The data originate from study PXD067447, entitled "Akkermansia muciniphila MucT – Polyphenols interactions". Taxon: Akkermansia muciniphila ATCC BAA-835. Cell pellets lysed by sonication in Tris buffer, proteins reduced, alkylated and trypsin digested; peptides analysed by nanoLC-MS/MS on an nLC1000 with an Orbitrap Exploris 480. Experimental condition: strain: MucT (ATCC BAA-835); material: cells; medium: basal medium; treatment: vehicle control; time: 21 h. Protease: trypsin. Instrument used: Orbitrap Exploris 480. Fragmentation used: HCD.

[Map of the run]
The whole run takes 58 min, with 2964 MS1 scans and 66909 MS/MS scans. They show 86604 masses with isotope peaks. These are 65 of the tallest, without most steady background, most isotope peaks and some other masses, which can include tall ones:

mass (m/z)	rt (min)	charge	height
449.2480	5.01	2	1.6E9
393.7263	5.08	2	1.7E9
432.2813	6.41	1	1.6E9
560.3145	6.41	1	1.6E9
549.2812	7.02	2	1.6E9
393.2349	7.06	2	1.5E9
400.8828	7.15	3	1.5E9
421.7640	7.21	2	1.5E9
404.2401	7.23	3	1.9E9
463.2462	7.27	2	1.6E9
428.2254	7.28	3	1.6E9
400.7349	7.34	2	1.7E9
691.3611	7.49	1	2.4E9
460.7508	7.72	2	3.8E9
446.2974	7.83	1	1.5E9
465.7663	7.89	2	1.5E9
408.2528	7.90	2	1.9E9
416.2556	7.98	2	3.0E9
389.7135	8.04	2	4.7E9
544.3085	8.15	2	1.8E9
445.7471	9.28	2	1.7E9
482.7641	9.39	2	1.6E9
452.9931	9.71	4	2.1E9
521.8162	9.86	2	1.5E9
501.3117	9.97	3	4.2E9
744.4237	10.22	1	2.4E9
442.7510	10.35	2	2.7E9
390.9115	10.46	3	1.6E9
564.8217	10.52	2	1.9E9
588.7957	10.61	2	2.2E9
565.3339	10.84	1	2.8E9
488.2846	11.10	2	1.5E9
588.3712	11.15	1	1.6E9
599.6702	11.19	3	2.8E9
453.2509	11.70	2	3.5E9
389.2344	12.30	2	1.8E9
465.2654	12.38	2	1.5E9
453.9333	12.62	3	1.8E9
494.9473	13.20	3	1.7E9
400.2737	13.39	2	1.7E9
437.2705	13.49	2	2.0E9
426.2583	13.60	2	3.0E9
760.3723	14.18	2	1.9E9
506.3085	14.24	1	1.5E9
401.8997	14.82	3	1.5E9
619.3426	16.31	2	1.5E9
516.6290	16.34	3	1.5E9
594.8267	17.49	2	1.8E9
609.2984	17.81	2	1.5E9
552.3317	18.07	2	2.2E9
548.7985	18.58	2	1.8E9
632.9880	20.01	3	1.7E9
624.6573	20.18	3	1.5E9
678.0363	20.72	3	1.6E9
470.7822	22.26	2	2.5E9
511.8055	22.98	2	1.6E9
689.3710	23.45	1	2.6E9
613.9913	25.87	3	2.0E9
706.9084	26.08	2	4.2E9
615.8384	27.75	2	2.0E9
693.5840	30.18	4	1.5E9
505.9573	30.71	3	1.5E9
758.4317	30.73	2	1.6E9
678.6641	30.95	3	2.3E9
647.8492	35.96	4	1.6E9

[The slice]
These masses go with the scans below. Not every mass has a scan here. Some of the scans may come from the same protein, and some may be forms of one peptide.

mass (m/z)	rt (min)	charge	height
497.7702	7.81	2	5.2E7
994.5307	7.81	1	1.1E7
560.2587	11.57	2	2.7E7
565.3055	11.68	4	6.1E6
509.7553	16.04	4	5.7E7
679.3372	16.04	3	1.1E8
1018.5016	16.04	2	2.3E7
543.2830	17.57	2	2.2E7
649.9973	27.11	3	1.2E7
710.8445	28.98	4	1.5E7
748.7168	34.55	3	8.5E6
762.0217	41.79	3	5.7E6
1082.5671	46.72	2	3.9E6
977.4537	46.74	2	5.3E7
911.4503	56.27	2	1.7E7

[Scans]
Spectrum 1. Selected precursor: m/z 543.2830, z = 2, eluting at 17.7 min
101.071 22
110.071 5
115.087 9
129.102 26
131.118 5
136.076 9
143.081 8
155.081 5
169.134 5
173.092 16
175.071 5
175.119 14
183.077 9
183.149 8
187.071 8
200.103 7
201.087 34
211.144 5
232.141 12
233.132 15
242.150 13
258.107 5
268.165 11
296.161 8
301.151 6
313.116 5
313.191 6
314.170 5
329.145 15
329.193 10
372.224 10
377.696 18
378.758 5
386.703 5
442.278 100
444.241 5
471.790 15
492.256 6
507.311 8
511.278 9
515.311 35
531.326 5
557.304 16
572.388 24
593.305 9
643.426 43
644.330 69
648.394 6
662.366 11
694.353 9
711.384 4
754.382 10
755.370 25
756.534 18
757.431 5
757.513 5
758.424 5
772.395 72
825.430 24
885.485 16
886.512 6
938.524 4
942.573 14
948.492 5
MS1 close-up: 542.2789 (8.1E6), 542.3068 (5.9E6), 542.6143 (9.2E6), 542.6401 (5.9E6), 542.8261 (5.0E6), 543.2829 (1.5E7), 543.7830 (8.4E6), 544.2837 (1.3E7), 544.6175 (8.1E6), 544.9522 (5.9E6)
Fragment matches: 175.119 y1, 232.141 y2, 442.278 y4, 557.304 y5, 644.330 y6, 772.395 y7, 386.703 y7²⁺, 885.485 y8, 201.087 b2, 314.170 b3, 754.382 y7-H2O, 755.370 y7-NH3, 377.696 y7-H2O²⁺, 183.077 b2-H2O, 296.161 b3-H2O, 173.092 a2, 183.149 int. PL-CO, 211.144 int. PL, 242.150 int. IQ, 268.165 int. PLG, 101.071 Q immonium
Match: EAIQSDPLGR - 99%
Source protein: Aminoglycoside phosphotransferase domain-containing protein (Amuc_0030, B2UL88)
Probable co-eluting peptide: AAGEIAGLKVR (2+, m/z 542.83): 143.081 b2, 200.103 b3, 329.145 b4, 572.388 y5, 643.426 y6, 942.573 y9

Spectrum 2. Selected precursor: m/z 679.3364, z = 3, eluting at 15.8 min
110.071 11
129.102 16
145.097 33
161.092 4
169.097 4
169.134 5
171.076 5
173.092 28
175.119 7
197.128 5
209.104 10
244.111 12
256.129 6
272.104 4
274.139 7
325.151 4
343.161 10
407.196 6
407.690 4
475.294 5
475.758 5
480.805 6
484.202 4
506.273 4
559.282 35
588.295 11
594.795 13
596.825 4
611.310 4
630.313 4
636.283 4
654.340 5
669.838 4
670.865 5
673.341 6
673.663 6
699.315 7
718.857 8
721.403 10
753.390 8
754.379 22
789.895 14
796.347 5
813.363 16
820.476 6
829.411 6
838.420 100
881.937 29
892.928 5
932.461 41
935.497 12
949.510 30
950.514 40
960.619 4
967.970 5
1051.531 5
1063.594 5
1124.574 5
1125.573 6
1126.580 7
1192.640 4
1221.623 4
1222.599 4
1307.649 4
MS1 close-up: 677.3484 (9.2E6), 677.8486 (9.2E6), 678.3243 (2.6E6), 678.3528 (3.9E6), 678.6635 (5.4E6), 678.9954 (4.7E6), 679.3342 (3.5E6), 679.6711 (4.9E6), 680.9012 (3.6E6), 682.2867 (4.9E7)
Fragment matches: 175.119 y1, 506.273 y4, 721.403 y6, 820.476 y7, 935.497 y8, 1063.594 y9, 1192.640 y10, 596.825 y10²⁺, 1307.649 y11, 654.340 y11²⁺, 718.857 y12²⁺, 754.379 y13²⁺, 789.895 y14²⁺, 838.420 y15²⁺, 881.937 y16²⁺, 588.295 y16³⁺, 932.461 y17²⁺, 967.970 y18²⁺, 173.092 b2, 274.139 b3, 829.411 y15-H2O²⁺, 256.129 b3-H2O, 343.161 b4-H2O, 145.097 a2, 673.341 parent-H2O³⁺, 673.663 parent-NH3³⁺, 169.097 int. PA, 484.202 int. PAAED
Match: TATSPAAEDEKDVSKVTMR - 99%
Source protein: Aminoglycoside phosphotransferase domain-containing protein (Amuc_0030, B2UL88)

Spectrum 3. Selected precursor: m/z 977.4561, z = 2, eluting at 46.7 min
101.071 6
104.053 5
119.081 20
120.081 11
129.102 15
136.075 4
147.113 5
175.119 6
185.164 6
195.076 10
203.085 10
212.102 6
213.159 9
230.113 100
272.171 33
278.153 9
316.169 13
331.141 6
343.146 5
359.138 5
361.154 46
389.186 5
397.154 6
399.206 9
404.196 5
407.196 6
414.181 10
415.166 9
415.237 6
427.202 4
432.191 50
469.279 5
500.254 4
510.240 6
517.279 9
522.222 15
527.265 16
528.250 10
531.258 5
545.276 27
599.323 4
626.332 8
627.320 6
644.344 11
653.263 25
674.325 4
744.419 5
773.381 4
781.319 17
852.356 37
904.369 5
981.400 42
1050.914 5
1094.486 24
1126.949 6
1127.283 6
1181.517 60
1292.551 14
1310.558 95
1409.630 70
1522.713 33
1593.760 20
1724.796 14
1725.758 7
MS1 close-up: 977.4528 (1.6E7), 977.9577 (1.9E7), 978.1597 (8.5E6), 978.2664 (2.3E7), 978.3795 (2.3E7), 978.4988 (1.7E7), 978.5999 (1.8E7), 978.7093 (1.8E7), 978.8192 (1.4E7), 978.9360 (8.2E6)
Fragment matches: 147.113 y1, 278.153 y2, 407.196 y3, 522.222 y4, 653.263 y5, 781.319 y6, 852.356 y7, 981.400 y8, 1094.486 y9, 1181.517 y10, 1310.558 y11, 1409.630 y12, 1522.713 y13, 1593.760 y14, 1724.796 y15, 230.113 b2, 361.154 b3, 432.191 b4, 545.276 b5, 644.344 b6, 773.381 b7, 129.102 y1-H2O, 389.186 y3-H2O, 1292.551 y11-H2O, 212.102 b2-H2O, 343.146 b3-H2O, 414.181 b4-H2O, 415.166 b4-NH3, 527.265 b5-H2O, 528.250 b5-NH3, 626.332 b6-H2O, 627.320 b6-NH3, 404.196 a4, 517.279 a5, 185.164 int. LV-CO, 203.085 int. MA, 213.159 int. LV, 316.169 int. MAL, 331.141 int. QMA, 415.237 int. MALV, 101.071 Q immonium, 104.053 M immonium
Match: TQMALVESIEAQMDEMK - 99%
Source protein: Aminoglycoside phosphotransferase domain-containing protein (Amuc_0030, B2UL88)

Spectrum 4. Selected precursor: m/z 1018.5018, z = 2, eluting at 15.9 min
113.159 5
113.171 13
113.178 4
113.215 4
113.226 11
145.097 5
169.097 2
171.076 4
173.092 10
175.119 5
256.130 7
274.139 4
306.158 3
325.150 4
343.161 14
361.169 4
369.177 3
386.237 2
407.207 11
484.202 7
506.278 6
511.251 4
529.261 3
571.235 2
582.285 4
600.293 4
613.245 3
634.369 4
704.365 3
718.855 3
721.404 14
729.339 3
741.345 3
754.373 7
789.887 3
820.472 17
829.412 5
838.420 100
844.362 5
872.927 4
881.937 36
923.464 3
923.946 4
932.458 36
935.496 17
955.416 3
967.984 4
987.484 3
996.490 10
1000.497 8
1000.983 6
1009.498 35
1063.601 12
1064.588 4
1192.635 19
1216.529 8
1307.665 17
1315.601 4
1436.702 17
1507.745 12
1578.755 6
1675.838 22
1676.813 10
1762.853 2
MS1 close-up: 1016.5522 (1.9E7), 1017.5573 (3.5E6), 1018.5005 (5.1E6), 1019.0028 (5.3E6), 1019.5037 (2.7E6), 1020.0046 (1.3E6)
Same neutral mass as scan 2, at another charge and at about the same time. Shared peaks include scan 2's y11, y12²⁺, y13²⁺, y14²⁺, y15²⁺, y16²⁺, y17²⁺ and y18²⁺.
Fragment matches: 175.119 y1, 306.158 y2, 407.207 y3, 506.278 y4, 634.369 y5, 721.404 y6, 820.472 y7, 935.496 y8, 1063.601 y9, 1192.635 y10, 1307.665 y11, 1436.702 y12, 718.855 y12²⁺, 1507.745 y13, 754.373 y13²⁺, 1578.755 y14, 789.887 y14²⁺, 1675.838 y15, 838.420 y15²⁺, 1762.853 y16, 881.937 y16²⁺, 932.458 y17²⁺, 967.984 y18²⁺, 173.092 b2, 274.139 b3, 361.169 b4, 529.261 b6, 600.293 b7, 729.339 b8, 844.362 b9, 1216.529 b12, 1315.601 b13, 704.365 y6-NH3, 829.412 y15-H2O²⁺, 872.927 y16-H2O²⁺, 923.464 y17-H2O²⁺, 923.946 y17-NH3²⁺, 256.130 b3-H2O, 343.161 b4-H2O, 511.251 b6-H2O, 582.285 b7-H2O, 145.097 a2, 1009.498 parent-H2O²⁺, 169.097 int. PA, 369.177 int. PAAE, 484.202 int. PAAED, 613.245 int. PAAEDE
Match: TATSPAAEDEKDVSKVTMR - 99%
Source protein: Aminoglycoside phosphotransferase domain-containing protein (Amuc_0030, B2UL88)

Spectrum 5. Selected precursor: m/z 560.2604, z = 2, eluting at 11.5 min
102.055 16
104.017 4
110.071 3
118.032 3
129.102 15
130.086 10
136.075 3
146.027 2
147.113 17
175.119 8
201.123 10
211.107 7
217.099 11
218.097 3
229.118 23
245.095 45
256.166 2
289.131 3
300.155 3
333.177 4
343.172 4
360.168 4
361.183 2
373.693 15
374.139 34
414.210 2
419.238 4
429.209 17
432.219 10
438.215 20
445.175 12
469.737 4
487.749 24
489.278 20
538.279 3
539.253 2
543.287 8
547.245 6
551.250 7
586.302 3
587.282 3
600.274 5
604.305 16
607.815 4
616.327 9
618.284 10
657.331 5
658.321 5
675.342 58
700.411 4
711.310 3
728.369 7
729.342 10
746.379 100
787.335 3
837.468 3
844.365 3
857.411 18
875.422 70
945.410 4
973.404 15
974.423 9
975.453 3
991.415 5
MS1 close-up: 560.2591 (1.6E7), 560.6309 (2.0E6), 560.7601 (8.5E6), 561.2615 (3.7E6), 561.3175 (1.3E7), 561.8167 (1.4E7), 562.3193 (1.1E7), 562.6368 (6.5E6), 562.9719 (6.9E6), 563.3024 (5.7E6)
Fragment matches: none made
Match: unknown

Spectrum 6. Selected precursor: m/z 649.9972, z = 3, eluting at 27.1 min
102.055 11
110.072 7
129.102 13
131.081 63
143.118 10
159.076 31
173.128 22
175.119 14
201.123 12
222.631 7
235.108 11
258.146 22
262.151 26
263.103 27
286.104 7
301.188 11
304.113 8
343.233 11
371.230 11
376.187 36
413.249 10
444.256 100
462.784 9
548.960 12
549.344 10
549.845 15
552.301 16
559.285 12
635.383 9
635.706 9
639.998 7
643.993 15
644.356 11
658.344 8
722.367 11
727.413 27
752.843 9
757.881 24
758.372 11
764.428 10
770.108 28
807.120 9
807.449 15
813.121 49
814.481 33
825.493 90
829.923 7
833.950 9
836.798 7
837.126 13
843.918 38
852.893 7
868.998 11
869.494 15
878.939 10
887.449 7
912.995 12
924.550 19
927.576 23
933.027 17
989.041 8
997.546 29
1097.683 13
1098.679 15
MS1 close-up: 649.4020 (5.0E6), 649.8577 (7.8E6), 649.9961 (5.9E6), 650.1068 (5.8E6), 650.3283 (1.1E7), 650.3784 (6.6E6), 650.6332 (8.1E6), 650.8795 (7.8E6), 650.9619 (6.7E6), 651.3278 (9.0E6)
Fragment matches: 175.119 y1, 262.151 y2, 552.301 y9²⁺, 548.960 y14³⁺, 304.113 b3, 658.344 b12²⁺, 843.918 b15²⁺, 887.449 b16²⁺, 722.367 y12-NH3²⁺, 757.881 y13-NH3²⁺, 878.939 y15-NH3²⁺, 286.104 b3-H2O, 643.993 parent-H2O³⁺, 102.055 E immonium
Match: SSELAELDRASREIESR - 90%
Source protein: Uncharacterized protein (Amuc_1784, B2UMP6)

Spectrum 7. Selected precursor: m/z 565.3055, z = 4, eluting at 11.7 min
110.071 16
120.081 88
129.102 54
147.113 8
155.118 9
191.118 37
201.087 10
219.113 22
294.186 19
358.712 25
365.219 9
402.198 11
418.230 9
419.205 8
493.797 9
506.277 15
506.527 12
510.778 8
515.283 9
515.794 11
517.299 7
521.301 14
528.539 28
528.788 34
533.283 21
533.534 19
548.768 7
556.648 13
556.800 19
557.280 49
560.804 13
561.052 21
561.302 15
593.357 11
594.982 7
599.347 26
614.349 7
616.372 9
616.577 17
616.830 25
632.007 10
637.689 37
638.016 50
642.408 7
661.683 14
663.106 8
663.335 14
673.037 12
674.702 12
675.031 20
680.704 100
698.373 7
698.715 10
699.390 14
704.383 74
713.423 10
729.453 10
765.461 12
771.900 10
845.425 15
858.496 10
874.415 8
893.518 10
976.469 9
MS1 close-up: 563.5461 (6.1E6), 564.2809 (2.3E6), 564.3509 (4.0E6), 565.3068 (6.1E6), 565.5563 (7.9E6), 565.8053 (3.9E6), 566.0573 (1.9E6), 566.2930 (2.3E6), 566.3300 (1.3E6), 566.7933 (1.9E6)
Fragment matches: none made
Match: not identified
Several fragments fit a peptide of similar m/z: SGKEIVVKAEA (2+, m/z 565.83): 402.198 b4, 418.230 y4, 515.283 b5, 517.299 y5, 614.349 b6, 713.423 b7, 729.453 y7, 858.496 y8

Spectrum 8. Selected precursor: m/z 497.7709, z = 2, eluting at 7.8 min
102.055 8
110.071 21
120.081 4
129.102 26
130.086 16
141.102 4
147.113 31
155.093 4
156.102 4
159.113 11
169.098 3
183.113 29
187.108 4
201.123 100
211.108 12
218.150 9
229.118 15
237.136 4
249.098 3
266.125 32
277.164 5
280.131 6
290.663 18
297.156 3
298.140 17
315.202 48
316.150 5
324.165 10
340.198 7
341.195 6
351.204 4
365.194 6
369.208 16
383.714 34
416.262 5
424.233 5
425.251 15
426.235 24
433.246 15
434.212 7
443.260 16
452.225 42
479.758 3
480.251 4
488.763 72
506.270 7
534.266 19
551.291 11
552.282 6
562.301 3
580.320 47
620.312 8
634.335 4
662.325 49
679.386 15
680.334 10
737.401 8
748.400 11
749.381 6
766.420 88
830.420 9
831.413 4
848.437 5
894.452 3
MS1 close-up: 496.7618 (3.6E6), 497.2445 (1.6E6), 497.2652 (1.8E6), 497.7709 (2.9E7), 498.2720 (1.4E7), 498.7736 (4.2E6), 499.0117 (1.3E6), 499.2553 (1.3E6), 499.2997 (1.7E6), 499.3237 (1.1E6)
Fragment matches: 147.113 y1, 218.150 y2, 315.202 y3, 443.260 y4, 580.320 y5, 290.663 y5²⁺, 679.386 y6, 340.198 y6²⁺, 766.420 y7, 383.714 y7²⁺, 433.246 y8²⁺, 229.118 b2, 316.150 b3, 552.282 b5, 680.334 b6, 129.102 y1-H2O, 130.086 y1-NH3, 425.251 y4-H2O, 426.235 y4-NH3, 211.108 b2-H2O, 298.140 b3-H2O, 534.266 b5-H2O, 662.325 b6-H2O, 830.420 b8-H2O, 102.055 a1, 201.123 a2, 488.763 parent-H2O²⁺, 141.102 int. PA-CO, 159.113 int. VS-CO, 169.098 int. PA, 187.108 int. VS, 237.136 int. VH, 266.125 int. HQ, 297.156 int. QPA, 324.165 int. SVH, 365.194 int. VHQ, 434.212 int. HQPA, 452.225 int. SVHQ, 110.071 H immonium
Match: EVSVHQPAK - 99%
Source protein: Cytochrome bd ubiquinol oxidase subunit I (Amuc_1695, B2UM69)

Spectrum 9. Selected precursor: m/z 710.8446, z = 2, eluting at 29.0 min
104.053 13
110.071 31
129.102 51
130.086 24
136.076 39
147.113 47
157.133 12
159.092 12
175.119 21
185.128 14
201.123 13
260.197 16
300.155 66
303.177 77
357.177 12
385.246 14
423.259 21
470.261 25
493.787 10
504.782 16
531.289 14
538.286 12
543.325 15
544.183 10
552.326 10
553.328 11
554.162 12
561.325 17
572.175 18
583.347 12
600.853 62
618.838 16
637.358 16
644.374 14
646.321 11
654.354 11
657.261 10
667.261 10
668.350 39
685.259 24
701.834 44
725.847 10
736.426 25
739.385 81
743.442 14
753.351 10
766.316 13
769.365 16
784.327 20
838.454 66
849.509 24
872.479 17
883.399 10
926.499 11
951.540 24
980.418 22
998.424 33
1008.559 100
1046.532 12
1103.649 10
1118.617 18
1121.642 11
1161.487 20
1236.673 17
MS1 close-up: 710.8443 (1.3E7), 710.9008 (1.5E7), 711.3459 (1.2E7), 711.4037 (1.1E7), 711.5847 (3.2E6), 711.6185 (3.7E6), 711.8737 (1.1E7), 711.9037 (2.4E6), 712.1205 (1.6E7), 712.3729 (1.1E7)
Fragment matches: 147.113 y1, 260.197 y2, 423.259 y3, 538.286 y4, 637.358 y5, 736.426 y6, 849.509 y7, 493.787 y8²⁺, 646.321 y11²⁺, 572.175 b5, 685.259 b6, 784.327 b7, 883.399 b8, 998.424 b9, 1161.487 b10, 129.102 y1-H2O, 130.086 y1-NH3, 554.162 b5-H2O, 766.316 b7-H2O, 980.418 b9-H2O, 544.183 a5, 657.261 a6, 701.834 parent-H2O²⁺, 110.071 H immonium, 136.076 Y immonium
Match: ESDCHLVVDYLK - 99%
Source protein: Aminoglycoside phosphotransferase domain-containing protein (Amuc_0030, B2UL88)
Probable co-eluting peptide: LADIGLVAHLDQR (2+, m/z 710.90): 175.119 y1, 185.128 b2, 300.155 b3, 303.177 y2, 470.261 b5, 531.289 y4, 583.347 b6, 668.350 y5, 739.385 y6, 838.454 y7, 951.540 y8, 1008.559 y9, 1118.617 b11, 1121.642 y10, 1236.673 y11

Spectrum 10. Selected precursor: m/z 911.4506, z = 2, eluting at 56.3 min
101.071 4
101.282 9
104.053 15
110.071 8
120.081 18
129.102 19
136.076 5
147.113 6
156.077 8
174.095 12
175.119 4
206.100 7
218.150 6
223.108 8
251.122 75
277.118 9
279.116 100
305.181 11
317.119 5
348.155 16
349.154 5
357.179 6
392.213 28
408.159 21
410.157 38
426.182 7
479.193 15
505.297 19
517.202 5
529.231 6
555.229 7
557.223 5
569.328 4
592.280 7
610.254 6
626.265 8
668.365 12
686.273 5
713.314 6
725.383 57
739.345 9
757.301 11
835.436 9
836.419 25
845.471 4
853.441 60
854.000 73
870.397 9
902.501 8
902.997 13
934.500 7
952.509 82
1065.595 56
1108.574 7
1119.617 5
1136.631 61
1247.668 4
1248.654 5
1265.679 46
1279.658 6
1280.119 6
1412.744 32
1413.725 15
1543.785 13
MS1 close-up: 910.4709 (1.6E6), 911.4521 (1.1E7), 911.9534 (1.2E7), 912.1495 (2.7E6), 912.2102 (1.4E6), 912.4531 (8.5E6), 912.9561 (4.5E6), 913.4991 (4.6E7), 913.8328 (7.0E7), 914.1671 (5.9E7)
Fragment matches: 147.113 y1, 218.150 y2, 305.181 y3, 392.213 y4, 505.297 y5, 668.365 y6, 725.383 y7, 853.441 y8, 952.509 y9, 1065.595 y10, 1136.631 y11, 1265.679 y12, 1412.744 y13, 1543.785 y14, 279.116 b2, 410.157 b3, 557.223 b4, 686.273 b5, 757.301 b6, 870.397 b7, 129.102 y1-H2O, 835.436 y8-H2O, 836.419 y8-NH3, 934.500 y9-H2O, 1247.668 y12-H2O, 1248.654 y12-NH3, 251.122 a2, 529.231 a4, 277.118 int. FE, 348.155 int. FEA, 349.154 int. QGY, 408.159 int. MFE, 426.182 int. FMF, 479.193 int. MFEA, 555.229 int. FMFE, 101.071 Q immonium, 104.053 M immonium, 120.081 F immonium, 136.076 Y immonium
Match: MFMFEALVQGYLSSAK - 99%
Source protein: Aminoglycoside phosphotransferase domain-containing protein (Amuc_0030, B2UL88)

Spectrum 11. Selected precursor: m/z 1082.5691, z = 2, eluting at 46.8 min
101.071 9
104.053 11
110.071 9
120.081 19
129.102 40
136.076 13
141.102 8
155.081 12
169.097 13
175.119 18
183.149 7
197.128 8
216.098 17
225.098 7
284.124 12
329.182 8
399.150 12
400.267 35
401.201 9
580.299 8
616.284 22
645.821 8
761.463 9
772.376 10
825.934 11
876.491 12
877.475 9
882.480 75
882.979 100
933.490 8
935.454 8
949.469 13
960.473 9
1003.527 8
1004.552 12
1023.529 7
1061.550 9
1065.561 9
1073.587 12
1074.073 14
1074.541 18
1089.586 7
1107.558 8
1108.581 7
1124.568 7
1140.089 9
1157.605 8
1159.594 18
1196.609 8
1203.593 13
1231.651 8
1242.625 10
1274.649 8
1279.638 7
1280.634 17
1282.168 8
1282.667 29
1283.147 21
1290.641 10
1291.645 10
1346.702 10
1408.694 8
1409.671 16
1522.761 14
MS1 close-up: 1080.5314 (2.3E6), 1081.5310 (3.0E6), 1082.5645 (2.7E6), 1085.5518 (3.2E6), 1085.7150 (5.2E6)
Fragment matches: none made
Match: unidentified

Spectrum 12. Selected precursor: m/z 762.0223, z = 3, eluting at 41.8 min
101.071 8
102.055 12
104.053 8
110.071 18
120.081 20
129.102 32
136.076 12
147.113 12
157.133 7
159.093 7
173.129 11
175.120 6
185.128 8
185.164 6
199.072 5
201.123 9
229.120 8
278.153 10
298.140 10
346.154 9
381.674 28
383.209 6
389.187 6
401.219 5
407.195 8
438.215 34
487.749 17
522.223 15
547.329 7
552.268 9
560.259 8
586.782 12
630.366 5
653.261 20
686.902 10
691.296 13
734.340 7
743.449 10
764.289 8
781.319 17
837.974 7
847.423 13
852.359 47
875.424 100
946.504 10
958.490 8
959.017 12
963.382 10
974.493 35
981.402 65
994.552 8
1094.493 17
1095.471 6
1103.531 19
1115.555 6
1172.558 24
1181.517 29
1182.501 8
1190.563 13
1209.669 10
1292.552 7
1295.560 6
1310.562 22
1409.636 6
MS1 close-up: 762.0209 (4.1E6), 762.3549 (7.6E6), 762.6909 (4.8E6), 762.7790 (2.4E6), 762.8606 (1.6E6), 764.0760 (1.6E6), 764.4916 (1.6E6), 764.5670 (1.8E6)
Compared with scan 3, this peptide measures about 330.15 Da heavier. The peaks in common include that scan's y5, y6, y7, y8, y9, y10, y11 and y12. Moved by the same mass: that scan's b2 to 560.259 (b4 here), b3 to 691.296 (b5 here), b5 to 875.424 (b7 here), b6 to 974.493 (b8 here), b7 to 1103.531 (b9 here).
Fragment matches: 147.113 y1, 278.153 y2, 407.195 y3, 522.223 y4, 653.261 y5, 781.319 y6, 852.359 y7, 981.402 y8, 1094.493 y9, 1181.517 y10, 1310.562 y11, 1409.636 y12, 560.259 b4, 691.296 b5, 346.154 b5²⁺, 381.674 b6²⁺, 875.424 b7, 438.215 b7²⁺, 974.493 b8, 487.749 b8²⁺, 1103.531 b9, 552.268 b9²⁺, 1190.563 b10, 129.102 y1-H2O, 389.187 y3-H2O, 764.289 y6-NH3, 963.382 y8-H2O, 1292.552 y11-H2O, 1172.558 b10-H2O, 586.782 b10-H2O²⁺, 847.423 a7, 157.133 int. AL-CO, 173.129 int. SI-CO, 185.128 int. AL, 201.123 int. SI, 229.120 int. VE, 101.071 Q immonium, 102.055 E immonium, 104.053 M immonium
Match: C[Propionamide]RTQMALVESIEAQMDEMK - 70% or other - 30%
Source protein: Aminoglycoside phosphotransferase domain-containing protein (Amuc_0030, B2UL88), if the peptide is right

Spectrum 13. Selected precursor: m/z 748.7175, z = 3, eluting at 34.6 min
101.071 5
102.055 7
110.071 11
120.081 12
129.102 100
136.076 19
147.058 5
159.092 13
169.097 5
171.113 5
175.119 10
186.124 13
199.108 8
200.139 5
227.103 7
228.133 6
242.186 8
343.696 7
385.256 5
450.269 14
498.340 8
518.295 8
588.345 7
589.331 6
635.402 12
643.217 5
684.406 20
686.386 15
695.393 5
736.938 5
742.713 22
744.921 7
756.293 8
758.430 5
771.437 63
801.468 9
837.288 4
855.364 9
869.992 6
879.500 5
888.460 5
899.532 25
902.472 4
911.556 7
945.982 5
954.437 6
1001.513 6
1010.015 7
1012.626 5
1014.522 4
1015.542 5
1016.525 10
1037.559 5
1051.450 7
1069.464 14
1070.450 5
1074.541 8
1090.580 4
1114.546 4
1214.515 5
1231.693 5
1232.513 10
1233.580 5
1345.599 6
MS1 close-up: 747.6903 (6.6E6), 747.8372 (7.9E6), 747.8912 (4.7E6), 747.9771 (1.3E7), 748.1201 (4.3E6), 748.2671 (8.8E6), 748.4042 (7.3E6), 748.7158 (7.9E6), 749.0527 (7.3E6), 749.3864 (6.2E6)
Fragment matches: 175.119 y1, 385.256 y3, 498.340 y4, 684.406 y6, 771.437 y7, 899.532 y8, 450.269 y8²⁺, 1012.626 y9, 588.345 y10²⁺, 695.393 y12²⁺, 744.921 y13²⁺, 801.468 y14²⁺, 869.992 y15²⁺, 1014.522 y17²⁺, 643.217 b5, 756.293 b6, 855.364 b7, 954.437 b8, 1069.464 b9, 1232.513 b10, 1345.599 b11, 686.386 y12-H2O²⁺, 1051.450 b9-H2O, 1214.515 b10-H2O, 102.055 a1, 742.713 parent-H2O³⁺, 242.186 int. LK, 110.071 H immonium, 136.076 Y immonium
Match: ESDC[Propionamide]HLVVDYLKSGELPLR - 70% or other - 30%
Source protein: Aminoglycoside phosphotransferase domain-containing protein (Amuc_0030, B2UL88), if the peptide is right

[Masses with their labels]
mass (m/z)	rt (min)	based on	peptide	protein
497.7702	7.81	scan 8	EVSVHQPAK	Cytochrome bd ubiquinol oxidase subunit I (B2UM69)
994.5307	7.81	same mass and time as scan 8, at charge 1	EVSVHQPAK	Cytochrome bd ubiquinol oxidase subunit I (B2UM69)
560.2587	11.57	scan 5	no label	-
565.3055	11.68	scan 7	no label	-
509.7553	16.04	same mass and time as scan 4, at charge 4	TATSPAAEDEKDVSKVTMR	Aminoglycoside phosphotransferase domain-containing protein (B2UL88)
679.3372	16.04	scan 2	TATSPAAEDEKDVSKVTMR	Aminoglycoside phosphotransferase domain-containing protein (B2UL88)
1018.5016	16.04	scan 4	TATSPAAEDEKDVSKVTMR	Aminoglycoside phosphotransferase domain-containing protein (B2UL88)
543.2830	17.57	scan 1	EAIQSDPLGR	Aminoglycoside phosphotransferase domain-containing protein (B2UL88)
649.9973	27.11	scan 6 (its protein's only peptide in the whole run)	SSELAELDRASREIESR	Uncharacterized protein (B2UMP6) (rests on one peptide)
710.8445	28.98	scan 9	ESDCHLVVDYLK	Aminoglycoside phosphotransferase domain-containing protein (B2UL88)
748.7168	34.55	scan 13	ESDC[Propionamide]HLVVDYLKSGELPLR (uncertain)	Aminoglycoside phosphotransferase domain-containing protein (B2UL88), if the peptide is right
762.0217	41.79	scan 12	C[Propionamide]RTQMALVESIEAQMDEMK (uncertain)	Aminoglycoside phosphotransferase domain-containing protein (B2UL88), if the peptide is right
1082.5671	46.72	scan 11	no label	-
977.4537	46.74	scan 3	TQMALVESIEAQMDEMK	Aminoglycoside phosphotransferase domain-containing protein (B2UL88)
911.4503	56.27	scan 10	MFMFEALVQGYLSSAK	Aminoglycoside phosphotransferase domain-containing protein (B2UL88)

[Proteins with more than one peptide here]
- Scans 1, 2, 3, 4, 9 and 10: 5 peptides of Aminoglycoside phosphotransferase domain-containing protein (Amuc_0030, B2UL88). These scans cover residues 171-180, 195-206, 257-291 and 342-358 of its 364 residues. Scans 12 and 13 may belong here too.